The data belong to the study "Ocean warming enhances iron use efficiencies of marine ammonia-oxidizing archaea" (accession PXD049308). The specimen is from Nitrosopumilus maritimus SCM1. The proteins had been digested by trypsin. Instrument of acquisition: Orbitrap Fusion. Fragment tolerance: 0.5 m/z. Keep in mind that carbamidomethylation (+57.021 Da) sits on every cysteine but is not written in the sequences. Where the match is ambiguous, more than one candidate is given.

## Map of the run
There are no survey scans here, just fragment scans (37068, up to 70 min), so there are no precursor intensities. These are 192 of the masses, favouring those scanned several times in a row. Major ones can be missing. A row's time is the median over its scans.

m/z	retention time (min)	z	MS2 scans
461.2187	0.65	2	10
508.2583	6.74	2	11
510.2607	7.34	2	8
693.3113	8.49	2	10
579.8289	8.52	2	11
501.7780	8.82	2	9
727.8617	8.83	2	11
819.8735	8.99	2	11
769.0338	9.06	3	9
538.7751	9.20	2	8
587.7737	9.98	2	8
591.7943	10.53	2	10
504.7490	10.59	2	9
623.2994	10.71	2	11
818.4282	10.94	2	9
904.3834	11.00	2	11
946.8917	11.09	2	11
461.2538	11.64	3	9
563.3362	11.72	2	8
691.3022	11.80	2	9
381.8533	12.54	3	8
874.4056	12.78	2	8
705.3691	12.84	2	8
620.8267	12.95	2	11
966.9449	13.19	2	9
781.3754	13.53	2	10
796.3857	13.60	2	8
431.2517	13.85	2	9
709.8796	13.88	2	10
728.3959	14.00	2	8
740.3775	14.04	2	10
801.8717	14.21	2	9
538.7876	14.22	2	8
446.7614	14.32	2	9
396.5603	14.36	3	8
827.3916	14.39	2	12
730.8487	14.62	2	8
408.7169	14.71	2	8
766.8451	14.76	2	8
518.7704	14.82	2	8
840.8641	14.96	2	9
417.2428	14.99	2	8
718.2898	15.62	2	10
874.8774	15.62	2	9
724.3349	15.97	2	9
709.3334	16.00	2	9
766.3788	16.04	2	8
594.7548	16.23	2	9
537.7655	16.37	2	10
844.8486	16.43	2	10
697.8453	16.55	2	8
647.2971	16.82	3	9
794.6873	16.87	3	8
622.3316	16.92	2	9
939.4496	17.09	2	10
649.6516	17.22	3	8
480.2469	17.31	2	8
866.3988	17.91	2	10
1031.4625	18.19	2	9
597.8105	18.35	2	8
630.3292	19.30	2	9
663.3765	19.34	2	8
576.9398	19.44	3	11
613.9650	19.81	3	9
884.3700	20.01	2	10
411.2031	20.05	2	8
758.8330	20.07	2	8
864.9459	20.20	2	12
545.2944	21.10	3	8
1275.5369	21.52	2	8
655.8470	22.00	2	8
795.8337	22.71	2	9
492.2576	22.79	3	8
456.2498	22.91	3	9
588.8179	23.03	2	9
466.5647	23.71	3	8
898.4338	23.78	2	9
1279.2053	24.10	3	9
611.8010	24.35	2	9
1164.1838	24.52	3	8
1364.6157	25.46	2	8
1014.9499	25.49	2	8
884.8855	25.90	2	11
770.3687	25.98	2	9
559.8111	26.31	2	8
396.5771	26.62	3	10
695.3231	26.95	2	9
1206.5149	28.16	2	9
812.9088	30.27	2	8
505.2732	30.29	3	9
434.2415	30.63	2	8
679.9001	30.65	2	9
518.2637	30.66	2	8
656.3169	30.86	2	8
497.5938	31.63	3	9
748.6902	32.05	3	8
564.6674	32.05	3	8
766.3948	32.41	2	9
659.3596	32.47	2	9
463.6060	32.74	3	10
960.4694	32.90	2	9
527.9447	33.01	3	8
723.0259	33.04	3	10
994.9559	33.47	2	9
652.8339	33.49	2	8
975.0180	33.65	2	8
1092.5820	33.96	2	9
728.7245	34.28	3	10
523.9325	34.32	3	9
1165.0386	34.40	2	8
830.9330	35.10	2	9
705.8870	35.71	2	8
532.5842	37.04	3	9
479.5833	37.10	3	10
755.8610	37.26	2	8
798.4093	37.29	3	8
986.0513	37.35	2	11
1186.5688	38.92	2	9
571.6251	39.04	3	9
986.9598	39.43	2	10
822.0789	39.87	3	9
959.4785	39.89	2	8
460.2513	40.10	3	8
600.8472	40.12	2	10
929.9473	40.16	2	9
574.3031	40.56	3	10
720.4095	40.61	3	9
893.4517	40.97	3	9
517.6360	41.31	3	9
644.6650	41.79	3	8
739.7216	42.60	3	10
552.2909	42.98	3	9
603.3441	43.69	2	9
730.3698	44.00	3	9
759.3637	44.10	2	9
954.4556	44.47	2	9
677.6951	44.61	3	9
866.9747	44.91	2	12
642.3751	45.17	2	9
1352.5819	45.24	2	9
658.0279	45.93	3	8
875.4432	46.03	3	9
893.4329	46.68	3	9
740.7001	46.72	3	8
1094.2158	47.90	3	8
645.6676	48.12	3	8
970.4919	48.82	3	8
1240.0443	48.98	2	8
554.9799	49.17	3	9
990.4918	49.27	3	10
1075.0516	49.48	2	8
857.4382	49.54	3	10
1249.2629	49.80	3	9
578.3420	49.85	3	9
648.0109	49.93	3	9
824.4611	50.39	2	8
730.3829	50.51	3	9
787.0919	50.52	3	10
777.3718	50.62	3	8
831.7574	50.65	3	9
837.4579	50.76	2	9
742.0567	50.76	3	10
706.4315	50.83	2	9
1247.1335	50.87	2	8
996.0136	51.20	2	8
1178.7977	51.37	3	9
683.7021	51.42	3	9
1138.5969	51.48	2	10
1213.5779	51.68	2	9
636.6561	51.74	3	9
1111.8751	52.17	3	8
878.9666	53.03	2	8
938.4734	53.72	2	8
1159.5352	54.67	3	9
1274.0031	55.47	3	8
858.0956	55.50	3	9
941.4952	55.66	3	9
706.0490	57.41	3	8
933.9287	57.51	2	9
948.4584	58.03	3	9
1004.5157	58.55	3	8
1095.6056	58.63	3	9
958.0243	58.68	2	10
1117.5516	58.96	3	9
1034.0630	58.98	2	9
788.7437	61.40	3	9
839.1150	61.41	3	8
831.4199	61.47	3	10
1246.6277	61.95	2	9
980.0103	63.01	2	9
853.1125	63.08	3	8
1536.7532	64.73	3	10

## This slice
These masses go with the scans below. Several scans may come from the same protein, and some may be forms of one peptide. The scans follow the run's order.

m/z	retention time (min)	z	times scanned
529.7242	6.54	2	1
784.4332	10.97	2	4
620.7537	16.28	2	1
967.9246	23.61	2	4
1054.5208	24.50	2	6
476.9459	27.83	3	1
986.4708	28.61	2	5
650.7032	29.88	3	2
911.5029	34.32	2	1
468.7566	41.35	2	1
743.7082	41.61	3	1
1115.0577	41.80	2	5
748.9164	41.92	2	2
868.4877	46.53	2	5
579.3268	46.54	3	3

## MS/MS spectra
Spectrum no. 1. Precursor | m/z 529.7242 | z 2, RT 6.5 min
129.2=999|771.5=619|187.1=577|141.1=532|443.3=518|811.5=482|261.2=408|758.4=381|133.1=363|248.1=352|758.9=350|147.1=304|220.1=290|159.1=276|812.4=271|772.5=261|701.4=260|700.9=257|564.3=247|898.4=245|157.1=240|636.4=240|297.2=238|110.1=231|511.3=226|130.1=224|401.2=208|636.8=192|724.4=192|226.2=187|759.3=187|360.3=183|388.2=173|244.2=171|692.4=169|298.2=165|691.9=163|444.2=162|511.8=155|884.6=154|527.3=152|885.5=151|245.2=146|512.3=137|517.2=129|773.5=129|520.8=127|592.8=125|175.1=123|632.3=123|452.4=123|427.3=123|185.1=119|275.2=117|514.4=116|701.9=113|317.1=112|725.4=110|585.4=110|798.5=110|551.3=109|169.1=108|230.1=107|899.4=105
Annotated peaks: 129.2: y1-18, 133.1: a1, 147.1: y1, 220.1: a2, 230.1: b2-18, 244.2: y2-17, 248.1: b2, 261.2: y2, 317.1: b3-18, 360.3: y3, 520.8: precursor-18^2, 564.3: y5, 724.4: y6, 725.4: y6 13C, 811.5: y7, 812.4: y7 13C, 898.4: y8, 899.4: y8 13C
Leading candidate: CSSCGFVNK 99%
From: Zinc-ribbon domain-containing protein (Nmar_0209, A9A2X7)

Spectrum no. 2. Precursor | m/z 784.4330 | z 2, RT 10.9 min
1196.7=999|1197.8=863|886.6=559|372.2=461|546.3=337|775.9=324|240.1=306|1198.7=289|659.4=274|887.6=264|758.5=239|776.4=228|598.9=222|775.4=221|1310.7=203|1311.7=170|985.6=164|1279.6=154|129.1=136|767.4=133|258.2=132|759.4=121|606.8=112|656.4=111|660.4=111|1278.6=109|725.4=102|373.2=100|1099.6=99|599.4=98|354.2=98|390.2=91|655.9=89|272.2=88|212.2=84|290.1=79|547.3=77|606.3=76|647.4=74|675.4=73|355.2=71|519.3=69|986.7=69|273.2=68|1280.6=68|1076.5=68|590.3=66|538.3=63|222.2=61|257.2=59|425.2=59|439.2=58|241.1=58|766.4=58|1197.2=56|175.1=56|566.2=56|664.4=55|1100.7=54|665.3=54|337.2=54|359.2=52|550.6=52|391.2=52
Annotated peaks: 175.1: y1, 240.1: b2-18, 258.2: b2, 354.2: b3-18, 372.2: b3, 390.2: y3, 546.3: y5, 547.3: y5 13C, 550.6: y10^2, 566.2: b5-17, 598.9: y11^2, 656.4: y12^2, 659.4: y6, 660.4: y6 13C, 664.4: b6-18, 758.5: y7, 759.4: y7 13C, 775.9: precursor-18^2, 886.6: y8, 887.6: y8 13C, 985.6: y9, 986.7: y9 13C, 1099.6: y10, 1100.7: y10 13C, 1196.7: y11, 1310.7: y12, 1311.7: y12 13C
Leading candidate: EKNPNVQVIGVQSR 99%
From: threonine ammonia-lyase (Nmar_0848, A9A5N3)

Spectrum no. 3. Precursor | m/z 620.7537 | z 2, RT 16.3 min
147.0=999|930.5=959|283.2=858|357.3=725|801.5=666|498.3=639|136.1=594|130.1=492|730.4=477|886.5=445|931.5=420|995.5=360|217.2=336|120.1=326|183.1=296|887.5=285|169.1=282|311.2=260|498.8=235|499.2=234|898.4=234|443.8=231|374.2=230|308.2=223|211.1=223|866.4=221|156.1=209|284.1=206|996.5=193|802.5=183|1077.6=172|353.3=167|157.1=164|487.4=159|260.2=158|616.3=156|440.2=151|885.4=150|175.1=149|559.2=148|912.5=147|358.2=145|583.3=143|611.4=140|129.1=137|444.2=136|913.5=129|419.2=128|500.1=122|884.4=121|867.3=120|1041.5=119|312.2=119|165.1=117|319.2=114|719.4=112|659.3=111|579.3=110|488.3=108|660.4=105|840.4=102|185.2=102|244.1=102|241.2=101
Annotated peaks: 129.1: y1-18, 147.0: y1, 260.2: y2, 308.2: b2, 357.3: y3, 358.2: y3 13C, 419.2: b3-18, 440.2: y4-18, 866.4: b7-18, 867.3: b7-18 13C, 884.4: b7
Leading candidate: FCEECGTPLQ 90%
From: Zinc-ribbon domain-containing protein (Nmar_0209, A9A2X7)

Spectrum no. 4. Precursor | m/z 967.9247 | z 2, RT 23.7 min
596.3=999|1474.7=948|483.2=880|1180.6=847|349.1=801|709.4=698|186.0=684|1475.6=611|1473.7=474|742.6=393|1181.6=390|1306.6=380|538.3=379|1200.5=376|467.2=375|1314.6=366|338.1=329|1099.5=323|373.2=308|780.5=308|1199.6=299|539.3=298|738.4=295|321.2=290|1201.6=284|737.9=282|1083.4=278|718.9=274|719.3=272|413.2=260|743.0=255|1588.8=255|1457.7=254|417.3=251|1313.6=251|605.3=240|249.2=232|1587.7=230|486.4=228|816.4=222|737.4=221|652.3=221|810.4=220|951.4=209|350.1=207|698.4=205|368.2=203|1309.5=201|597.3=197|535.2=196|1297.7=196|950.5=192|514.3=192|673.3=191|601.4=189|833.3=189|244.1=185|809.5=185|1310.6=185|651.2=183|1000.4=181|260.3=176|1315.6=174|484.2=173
Annotated peaks: 186.0: b2, 321.2: a3 or y2-17, 338.1: y2, 349.1: b3, 350.1: b3 13C, 467.2: y3, 538.3: y4, 605.3: b5-17, 651.2: y5, 719.3: b6-17, 737.4: y12^2, 738.4: y6, 809.5: y7, 1199.6: y10, 1313.6: y11, 1473.7: y12
Leading candidate: GQYICNTCEASIAEYR 99%
From: Zinc-ribbon domain-containing protein (Nmar_0209, A9A2X7)

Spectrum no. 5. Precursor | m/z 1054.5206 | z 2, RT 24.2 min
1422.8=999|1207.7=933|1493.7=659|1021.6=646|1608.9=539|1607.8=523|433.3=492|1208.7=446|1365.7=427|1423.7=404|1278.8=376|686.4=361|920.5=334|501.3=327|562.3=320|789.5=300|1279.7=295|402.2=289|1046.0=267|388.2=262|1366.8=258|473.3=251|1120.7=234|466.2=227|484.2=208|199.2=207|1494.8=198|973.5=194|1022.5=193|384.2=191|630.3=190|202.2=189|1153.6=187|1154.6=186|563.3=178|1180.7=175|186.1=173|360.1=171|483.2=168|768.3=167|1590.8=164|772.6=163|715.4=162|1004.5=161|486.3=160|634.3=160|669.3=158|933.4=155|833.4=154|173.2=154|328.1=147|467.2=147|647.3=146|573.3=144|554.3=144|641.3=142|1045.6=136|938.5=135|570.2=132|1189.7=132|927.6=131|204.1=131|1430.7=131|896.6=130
Annotated peaks: 173.2: a2, 186.1: y2-18, 204.1: y2, 384.2: b4-18, 402.2: b4, 433.3: y4, 473.3: a5, 483.2: b5-18, 484.2: b5-17, 501.3: b5, 562.3: y5, 669.3: b7-17, 686.4: b7, 715.4: a8, 789.5: y7, 920.5: y8, 1004.5: y9-17, 1021.6: y9, 1022.5: y9 13C, 1045.6: precursor-18^2, 1120.7: y10, 1189.7: y11-18, 1207.7: y11, 1208.7: y11 13C, 1278.8: y12, 1279.7: y12 13C, 1365.7: y13, 1366.8: y13 13C, 1422.8: y14, 1423.7: y14 13C, 1493.7: y15, 1494.8: y15 13C, 1590.8: y16-17, 1607.8: y16, 1608.9: y16 13C
Leading candidate: LSSNVNAGSASVTMNLETQGK 99%
From: threonine ammonia-lyase (Nmar_0848, A9A5N3)

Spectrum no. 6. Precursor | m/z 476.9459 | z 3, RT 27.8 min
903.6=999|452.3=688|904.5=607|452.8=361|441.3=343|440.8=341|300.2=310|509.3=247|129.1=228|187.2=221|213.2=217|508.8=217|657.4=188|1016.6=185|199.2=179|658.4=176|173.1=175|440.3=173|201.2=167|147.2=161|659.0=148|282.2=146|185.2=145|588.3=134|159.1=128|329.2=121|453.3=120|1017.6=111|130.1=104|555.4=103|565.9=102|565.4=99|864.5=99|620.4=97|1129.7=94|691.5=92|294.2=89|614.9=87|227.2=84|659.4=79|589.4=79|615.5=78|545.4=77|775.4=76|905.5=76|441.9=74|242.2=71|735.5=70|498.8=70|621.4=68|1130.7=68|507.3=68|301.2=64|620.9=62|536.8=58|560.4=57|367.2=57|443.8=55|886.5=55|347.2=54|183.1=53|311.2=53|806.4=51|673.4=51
Annotated peaks: 129.1: y1-18, 147.2: y1, 173.1: a2, 183.1: b2-18, 201.2: b2, 282.2: b3-18, 294.2: y2, 300.2: b3, 452.3: y8^2, 508.8: y9^2, 565.4: y10^2, 614.9: y11^2, 673.4: y6-18, 691.5: y6, 806.4: y7, 886.5: y8-17, 903.6: y8, 904.5: y8 13C, 1016.6: y9, 1017.6: y9 13C, 1129.7: y10, 1130.7: y10 13C
Leading candidate: LSVLLPDRPGSFK 99%
From: threonine ammonia-lyase (Nmar_0848, A9A5N3)

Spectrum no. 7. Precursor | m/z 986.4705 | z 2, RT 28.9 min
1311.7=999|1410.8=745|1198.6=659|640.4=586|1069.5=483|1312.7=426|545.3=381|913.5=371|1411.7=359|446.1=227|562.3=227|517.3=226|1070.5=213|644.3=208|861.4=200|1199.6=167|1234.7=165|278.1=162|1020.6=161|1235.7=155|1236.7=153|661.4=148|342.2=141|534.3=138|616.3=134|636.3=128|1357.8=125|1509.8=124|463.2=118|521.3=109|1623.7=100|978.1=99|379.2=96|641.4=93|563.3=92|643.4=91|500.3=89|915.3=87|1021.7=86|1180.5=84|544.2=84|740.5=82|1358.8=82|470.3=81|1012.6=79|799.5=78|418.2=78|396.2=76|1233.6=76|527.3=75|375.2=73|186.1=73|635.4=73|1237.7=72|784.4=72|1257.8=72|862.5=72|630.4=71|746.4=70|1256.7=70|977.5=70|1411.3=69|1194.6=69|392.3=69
Annotated peaks: 278.1: b3, 375.2: y4-17, 392.3: y4, 446.1: b5-17, 463.2: b5, 521.3: y5, 534.3: a6, 544.2: b6-18, 545.3: b6-17, 562.3: b6, 563.3: b6 13C, 636.3: y6, 643.4: b7-18, 644.3: b7-17, 661.4: b7, 746.4: a8, 799.5: y7, 913.5: y8, 977.5: precursor-18^2, 1012.6: y9, 1069.5: y10, 1070.5: y10 13C, 1180.5: y11-18, 1198.6: y11, 1199.6: y11 13C, 1311.7: y12, 1312.7: y12 13C, 1410.8: y13, 1509.8: y14, 1623.7: y15
Leading candidate: GYGANVVLEGVNYDESSAK 99%
From: threonine ammonia-lyase (Nmar_0848, A9A5N3)

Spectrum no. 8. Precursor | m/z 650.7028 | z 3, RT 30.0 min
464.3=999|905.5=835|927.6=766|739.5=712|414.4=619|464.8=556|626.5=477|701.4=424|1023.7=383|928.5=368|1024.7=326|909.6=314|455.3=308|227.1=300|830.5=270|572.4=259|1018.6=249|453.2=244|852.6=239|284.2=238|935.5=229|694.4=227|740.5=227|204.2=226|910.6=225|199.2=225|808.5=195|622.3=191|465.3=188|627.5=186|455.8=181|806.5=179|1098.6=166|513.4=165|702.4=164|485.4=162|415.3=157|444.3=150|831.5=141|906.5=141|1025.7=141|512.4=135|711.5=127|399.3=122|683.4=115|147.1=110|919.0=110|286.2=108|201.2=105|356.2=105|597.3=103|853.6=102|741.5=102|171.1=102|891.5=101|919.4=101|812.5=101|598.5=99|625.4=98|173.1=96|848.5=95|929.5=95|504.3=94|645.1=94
Annotated peaks: 147.1: y1, 204.2: y2, 414.4: y4, 415.3: y4 13C, 455.3: b9^2, 464.3: y9^2, 485.4: y5, 512.4: b10^2 or y10-18^2, 513.4: b5, 572.4: y6, 625.4: b12^2, 626.5: b6, 627.5: b6 13C, 683.4: y7-18, 701.4: y7, 702.4: y7 13C, 739.5: b7, 740.5: b7 13C, 808.5: b16-18^2, 812.5: y8-18, 830.5: y8, 831.5: y8 13C, 852.6: b8, 853.6: b8 13C, 909.6: b9, 910.6: b9 13C, 927.6: y9, 928.5: y9 13C, 1023.7: b10, 1098.6: y11
Leading candidate: KVGEVILLGNPEESAPLGK 99%
From: Zinc-ribbon domain-containing protein (Nmar_0209, A9A2X7)

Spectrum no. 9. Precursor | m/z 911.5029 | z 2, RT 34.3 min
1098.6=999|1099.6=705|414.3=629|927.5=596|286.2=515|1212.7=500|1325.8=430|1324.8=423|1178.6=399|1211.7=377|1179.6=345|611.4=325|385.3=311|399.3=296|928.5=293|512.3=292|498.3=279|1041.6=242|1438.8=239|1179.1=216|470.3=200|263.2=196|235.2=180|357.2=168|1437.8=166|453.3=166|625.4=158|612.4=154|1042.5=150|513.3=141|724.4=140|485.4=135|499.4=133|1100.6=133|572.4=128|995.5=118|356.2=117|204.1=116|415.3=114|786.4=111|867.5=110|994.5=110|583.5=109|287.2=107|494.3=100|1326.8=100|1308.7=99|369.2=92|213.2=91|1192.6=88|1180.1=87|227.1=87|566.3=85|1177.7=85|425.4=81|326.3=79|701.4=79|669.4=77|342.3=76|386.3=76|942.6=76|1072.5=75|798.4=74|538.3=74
Relative to scan 8, the neutral mass is about 128.10 Da lighter. Recurring here: that scan's y2, y4, y5, y6, y7, y9 and y11. Shifted by that mass: scan 8's b5 to 385.3 (b4 here), b6 to 498.3 (b5 here), b7 to 611.4 (b6 here), b8 to 724.4 (b7 here).
Annotated peaks: 204.1: y2, 286.2: b3, 357.2: a4, 385.3: b4, 386.3: b4 13C, 414.3: y4, 415.3: y4 13C, 470.3: a5, 485.4: y5, 498.3: b5, 512.3: y10-18^2, 572.4: y6, 583.5: a6, 611.4: b6, 612.4: b6 13C, 701.4: y7, 724.4: b7, 927.5: y9, 928.5: y9 13C, 1041.6: y10, 1042.5: y10 13C, 1098.6: y11, 1099.6: y11 13C, 1211.7: y12, 1324.8: y13, 1325.8: y13 13C, 1437.8: y14
Leading candidate: VGEVILLGNPEESAPLGK 99%
From: Zinc-ribbon domain-containing protein (Nmar_0209, A9A2X7)

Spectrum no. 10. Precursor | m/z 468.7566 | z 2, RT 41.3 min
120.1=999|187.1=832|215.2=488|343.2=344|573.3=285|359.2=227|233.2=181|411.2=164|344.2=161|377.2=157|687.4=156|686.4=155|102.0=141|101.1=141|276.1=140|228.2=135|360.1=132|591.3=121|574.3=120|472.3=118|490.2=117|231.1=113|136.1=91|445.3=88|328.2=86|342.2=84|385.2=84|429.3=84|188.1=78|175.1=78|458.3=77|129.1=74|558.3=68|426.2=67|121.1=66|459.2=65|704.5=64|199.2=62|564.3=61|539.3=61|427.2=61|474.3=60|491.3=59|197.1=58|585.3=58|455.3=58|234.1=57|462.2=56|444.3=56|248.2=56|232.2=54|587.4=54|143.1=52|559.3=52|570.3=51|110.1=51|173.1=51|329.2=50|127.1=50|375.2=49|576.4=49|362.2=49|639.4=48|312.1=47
Annotated peaks: 102.0: y1-18, 187.1: a2, 197.1: b2-18, 215.2: b2, 233.2: y2, 328.2: y3-18, 343.2: b3, 462.2: a4, 490.2: b4, 573.3: b5-18, 574.3: b5-18 13C, 576.4: y5-18, 591.3: b5, 686.4: b6-18, 687.4: b6-17
Leading candidate: DVQFTLLT 99%
From: threonine ammonia-lyase (Nmar_0848, A9A5N3)

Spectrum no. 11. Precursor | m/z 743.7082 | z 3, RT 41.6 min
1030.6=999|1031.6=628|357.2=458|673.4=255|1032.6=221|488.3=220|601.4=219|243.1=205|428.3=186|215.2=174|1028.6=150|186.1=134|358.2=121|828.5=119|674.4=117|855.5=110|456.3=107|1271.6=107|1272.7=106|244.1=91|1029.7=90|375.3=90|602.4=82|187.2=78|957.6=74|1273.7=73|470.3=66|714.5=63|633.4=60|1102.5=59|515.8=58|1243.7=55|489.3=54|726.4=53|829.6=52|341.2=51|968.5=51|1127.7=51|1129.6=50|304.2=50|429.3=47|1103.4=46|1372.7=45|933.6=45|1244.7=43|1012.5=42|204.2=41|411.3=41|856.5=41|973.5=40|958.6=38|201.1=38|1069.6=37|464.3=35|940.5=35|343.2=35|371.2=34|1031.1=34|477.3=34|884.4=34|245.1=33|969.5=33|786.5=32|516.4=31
Annotated peaks: 215.2: a2, 243.1: b2, 304.2: y2, 357.2: y3-18, 375.3: y3, 488.3: y4, 489.3: y4 13C, 601.4: y5, 602.4: y5 13C, 633.4: b5, 714.5: y6, 828.5: y7, 829.6: y7 13C, 940.5: y8-17, 957.6: y8, 958.6: y8 13C, 973.5: b8, 1028.6: y9, 1029.7: y9 13C, 1102.5: b9, 1103.4: b9 13C, 1127.7: y10
Leading candidate: IEFENPNEEVAENLILAER 99%
From: Zinc-ribbon domain-containing protein (Nmar_0209, A9A2X7)

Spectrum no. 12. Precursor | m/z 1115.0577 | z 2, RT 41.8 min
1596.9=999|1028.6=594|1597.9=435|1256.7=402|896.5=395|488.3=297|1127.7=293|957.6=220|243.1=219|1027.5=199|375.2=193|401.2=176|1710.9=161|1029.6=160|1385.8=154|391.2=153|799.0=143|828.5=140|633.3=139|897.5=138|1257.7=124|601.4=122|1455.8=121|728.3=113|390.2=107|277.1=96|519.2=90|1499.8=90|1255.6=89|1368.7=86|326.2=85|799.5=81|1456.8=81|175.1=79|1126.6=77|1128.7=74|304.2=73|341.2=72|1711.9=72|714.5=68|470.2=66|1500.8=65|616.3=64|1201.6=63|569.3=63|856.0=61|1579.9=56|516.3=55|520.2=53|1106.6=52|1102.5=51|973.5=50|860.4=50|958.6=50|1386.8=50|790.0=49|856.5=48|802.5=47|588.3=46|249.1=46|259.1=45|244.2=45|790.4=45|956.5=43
The same neutral mass as scan 11, at another charge and at about the same time. Shared peaks include scan 11's y3, y4, y5, y6, y7, y8, y9 and y10.
Annotated peaks: 175.1: y1, 243.1: b2, 304.2: y2, 375.2: y3, 390.2: b3, 488.3: y4, 519.2: b4, 601.4: y5, 616.3: b5-17, 633.3: b5, 714.5: y6, 790.0: y14-18^2, 799.0: y14^2, 828.5: y7, 856.0: y15^2, 956.5: b8-17, 957.6: y8, 958.6: y8 13C, 973.5: b8, 1028.6: y9, 1029.6: y9 13C, 1102.5: b9, 1127.7: y10, 1128.7: y10 13C, 1201.6: b10, 1255.6: b11-17, 1256.7: y11, 1257.7: y11 13C, 1368.7: y12-17, 1385.8: y12, 1386.8: y12 13C, 1499.8: y13, 1500.8: y13 13C, 1579.9: y14-17, 1596.9: y14, 1597.9: y14 13C, 1710.9: y15, 1711.9: y15 13C
Leading candidate: IEFENPNEEVAENLILAER 99%
From: Zinc-ribbon domain-containing protein (Nmar_0209, A9A2X7)

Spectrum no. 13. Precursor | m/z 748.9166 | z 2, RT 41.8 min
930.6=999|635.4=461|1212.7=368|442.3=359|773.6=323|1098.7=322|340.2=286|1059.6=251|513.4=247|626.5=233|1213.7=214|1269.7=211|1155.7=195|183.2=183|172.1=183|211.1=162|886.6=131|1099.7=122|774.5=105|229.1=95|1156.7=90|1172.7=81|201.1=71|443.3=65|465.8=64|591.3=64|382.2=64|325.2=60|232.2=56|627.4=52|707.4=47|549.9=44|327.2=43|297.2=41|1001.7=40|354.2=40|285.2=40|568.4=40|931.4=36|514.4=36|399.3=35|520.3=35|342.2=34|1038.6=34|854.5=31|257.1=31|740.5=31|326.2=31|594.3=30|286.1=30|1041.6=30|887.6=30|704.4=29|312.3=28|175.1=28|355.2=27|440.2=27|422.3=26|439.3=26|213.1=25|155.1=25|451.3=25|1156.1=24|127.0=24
Annotated peaks: 155.1: b2-17, 172.1: b2, 175.1: y1, 232.2: y2, 257.1: a3, 285.2: b3, 325.2: b4-17, 342.2: b4, 382.2: b5-17, 399.3: b5, 442.3: y4, 443.3: y4 13C, 513.4: y5, 514.4: y5 13C, 549.9: y10^2, 594.3: b7-17, 626.5: y6, 627.4: y6 13C, 707.4: b8-17, 773.6: y7, 774.5: y7 13C, 854.5: b9-17, 886.6: y8, 887.6: y8 13C, 1001.7: y9, 1038.6: b11-17, 1098.7: y10, 1099.7: y10 13C, 1155.7: y11, 1212.7: y12, 1213.7: y12 13C
Leading candidate: GNLGGPDLFLAPIGR 99%
From: Zinc-ribbon domain-containing protein (Nmar_0209, A9A2X7)

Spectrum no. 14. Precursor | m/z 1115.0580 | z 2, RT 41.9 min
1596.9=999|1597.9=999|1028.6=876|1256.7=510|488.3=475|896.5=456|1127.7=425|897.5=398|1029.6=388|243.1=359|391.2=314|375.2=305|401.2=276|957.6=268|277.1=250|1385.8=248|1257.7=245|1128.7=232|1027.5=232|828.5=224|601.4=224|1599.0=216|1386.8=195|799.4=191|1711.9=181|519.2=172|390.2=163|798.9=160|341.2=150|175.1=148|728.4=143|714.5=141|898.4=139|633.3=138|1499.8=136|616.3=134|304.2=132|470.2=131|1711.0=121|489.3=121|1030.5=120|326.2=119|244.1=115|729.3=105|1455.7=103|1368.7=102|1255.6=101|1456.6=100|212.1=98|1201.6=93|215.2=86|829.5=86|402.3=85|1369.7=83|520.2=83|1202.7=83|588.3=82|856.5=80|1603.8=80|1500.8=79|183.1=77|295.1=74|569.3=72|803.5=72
Same precursor as scan 12 and at about the same time. The peaks in common include that scan's y9, y10, y11, y12, y13, y14, y14^2 and y15.
Annotated peaks: 175.1: y1, 215.2: a2, 243.1: b2, 304.2: y2, 375.2: y3, 390.2: b3, 470.2: y4-18, 488.3: y4, 489.3: y4 13C, 519.2: b4, 601.4: y5, 616.3: b5-17, 633.3: b5, 714.5: y6, 798.9: y14^2, 828.5: y7, 829.5: y7 13C, 957.6: y8, 1028.6: y9, 1029.6: y9 13C, 1127.7: y10, 1128.7: y10 13C, 1201.6: b10, 1202.7: b10 13C, 1255.6: b11-17, 1256.7: y11, 1257.7: y11 13C, 1368.7: y12-17, 1369.7: y12-17 13C, 1385.8: y12, 1386.8: y12 13C, 1499.8: y13, 1500.8: y13 13C, 1596.9: y14, 1597.9: y14 13C, 1711.0: y15
Leading candidate: IEFENPNEEVAENLILAER 99%
From: Zinc-ribbon domain-containing protein (Nmar_0209, A9A2X7)

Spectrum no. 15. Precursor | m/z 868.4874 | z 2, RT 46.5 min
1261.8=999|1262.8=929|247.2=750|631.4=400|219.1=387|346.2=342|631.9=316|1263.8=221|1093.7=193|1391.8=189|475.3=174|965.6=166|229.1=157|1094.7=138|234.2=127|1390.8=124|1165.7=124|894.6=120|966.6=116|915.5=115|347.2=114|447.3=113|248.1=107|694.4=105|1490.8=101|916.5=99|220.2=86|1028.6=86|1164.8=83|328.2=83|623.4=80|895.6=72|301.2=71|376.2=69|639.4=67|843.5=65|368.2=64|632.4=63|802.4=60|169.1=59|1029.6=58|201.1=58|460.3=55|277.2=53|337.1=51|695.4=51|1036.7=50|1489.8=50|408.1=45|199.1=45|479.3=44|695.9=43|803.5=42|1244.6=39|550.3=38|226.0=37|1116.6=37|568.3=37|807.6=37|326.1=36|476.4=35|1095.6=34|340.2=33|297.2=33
Annotated peaks: 219.1: a2, 229.1: b2-18, 234.2: y2, 247.2: b2, 328.2: b3-18, 346.2: b3, 447.3: a4, 460.3: y4, 475.3: b4, 476.4: b4 13C, 623.4: y5, 631.4: y13^2, 694.4: y6, 695.4: y6 13C, 695.9: y14^2, 807.6: y7, 894.6: y8, 895.6: y8 13C, 965.6: y9, 966.6: y9 13C, 1036.7: y10, 1093.7: y11, 1094.7: y11 13C, 1164.8: y12, 1244.6: y13-17, 1261.8: y13, 1262.8: y13 13C, 1390.8: y14, 1489.8: y15
Leading candidate: FVVEPAGAASLAYLISK 99%
From: threonine ammonia-lyase (Nmar_0848, A9A5N3)

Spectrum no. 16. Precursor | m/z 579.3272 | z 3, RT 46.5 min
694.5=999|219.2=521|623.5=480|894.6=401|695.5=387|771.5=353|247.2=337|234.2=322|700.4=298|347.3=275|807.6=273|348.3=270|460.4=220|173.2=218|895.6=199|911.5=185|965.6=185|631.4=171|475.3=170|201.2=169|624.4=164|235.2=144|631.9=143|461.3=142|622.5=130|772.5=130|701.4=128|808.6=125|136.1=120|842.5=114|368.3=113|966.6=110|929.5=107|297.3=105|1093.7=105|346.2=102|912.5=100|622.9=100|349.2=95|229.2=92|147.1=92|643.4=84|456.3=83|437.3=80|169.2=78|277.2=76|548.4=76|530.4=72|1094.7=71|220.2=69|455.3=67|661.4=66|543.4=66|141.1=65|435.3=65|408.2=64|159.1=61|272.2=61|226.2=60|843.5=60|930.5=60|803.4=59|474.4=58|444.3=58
The same neutral mass as scan 15, in a different charge state and at about the same time. Recurring here: scan 15's y4, y5, y6, y7, y8, y9, y11 and y13^2.
Annotated peaks: 136.1: Y immonium, 147.1: y1, 219.2: a2, 229.2: b2-18, 234.2: y2, 247.2: b2, 346.2: b3, 347.3: y3, 456.3: b10-18^2, 460.4: y4, 474.4: y9-18^2, 475.3: b4, 548.4: b12-18^2, 622.5: y13-18^2, 623.5: y5, 624.4: y5 13C, 631.4: y13^2, 643.4: b6, 694.5: y6, 700.4: b7, 701.4: b7 13C, 771.5: b8, 772.5: b8 13C, 807.6: y7, 808.6: y7 13C, 842.5: b9, 843.5: b9 13C, 894.6: y8, 895.6: y8 13C, 911.5: b10-18, 912.5: b10-18 13C, 929.5: b10, 930.5: b10 13C, 965.6: y9, 966.6: y9 13C, 1093.7: y11, 1094.7: y11 13C
Leading candidate: FVVEPAGAASLAYLISK 99%
From: threonine ammonia-lyase (Nmar_0848, A9A5N3)

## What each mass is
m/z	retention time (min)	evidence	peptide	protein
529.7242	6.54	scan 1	CSSCGFVNK	Zinc-ribbon domain-containing protein (A9A2X7)
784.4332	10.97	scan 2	EKNPNVQVIGVQSR	threonine ammonia-lyase (A9A5N3)
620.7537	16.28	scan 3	FCEECGTPLQ	Zinc-ribbon domain-containing protein (A9A2X7)
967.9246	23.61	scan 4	GQYICNTCEASIAEYR	Zinc-ribbon domain-containing protein (A9A2X7)
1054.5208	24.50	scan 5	LSSNVNAGSASVTMNLETQGK	threonine ammonia-lyase (A9A5N3)
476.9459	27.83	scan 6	LSVLLPDRPGSFK	threonine ammonia-lyase (A9A5N3)
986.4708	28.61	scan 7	GYGANVVLEGVNYDESSAK	threonine ammonia-lyase (A9A5N3)
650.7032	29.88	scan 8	KVGEVILLGNPEESAPLGK	Zinc-ribbon domain-containing protein (A9A2X7)
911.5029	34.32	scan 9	VGEVILLGNPEESAPLGK	Zinc-ribbon domain-containing protein (A9A2X7)
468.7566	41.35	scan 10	DVQFTLLT	threonine ammonia-lyase (A9A5N3)
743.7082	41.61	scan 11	IEFENPNEEVAENLILAER	Zinc-ribbon domain-containing protein (A9A2X7)
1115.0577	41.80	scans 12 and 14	IEFENPNEEVAENLILAER	Zinc-ribbon domain-containing protein (A9A2X7)
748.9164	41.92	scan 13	GNLGGPDLFLAPIGR	Zinc-ribbon domain-containing protein (A9A2X7)
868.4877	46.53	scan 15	FVVEPAGAASLAYLISK	threonine ammonia-lyase (A9A5N3)
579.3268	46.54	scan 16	FVVEPAGAASLAYLISK	threonine ammonia-lyase (A9A5N3)

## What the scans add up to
- Scans 1, 3, 4, 8, 9, 11, 12, 13 and 14: 7 peptides of Zinc-ribbon domain-containing protein (Nmar_0209, A9A2X7). These scans cover residues 29-43, 67-101, 215-242 and 247-256 of its 256 residues.
- Scans 2, 5, 6, 7, 10, 15 and 16: 6 peptides of threonine ammonia-lyase (Nmar_0848, A9A5N3). These scans cover residues 113-131, 192-205, 273-289, 328-340, 361-381 and 395-402 of its 402 residues.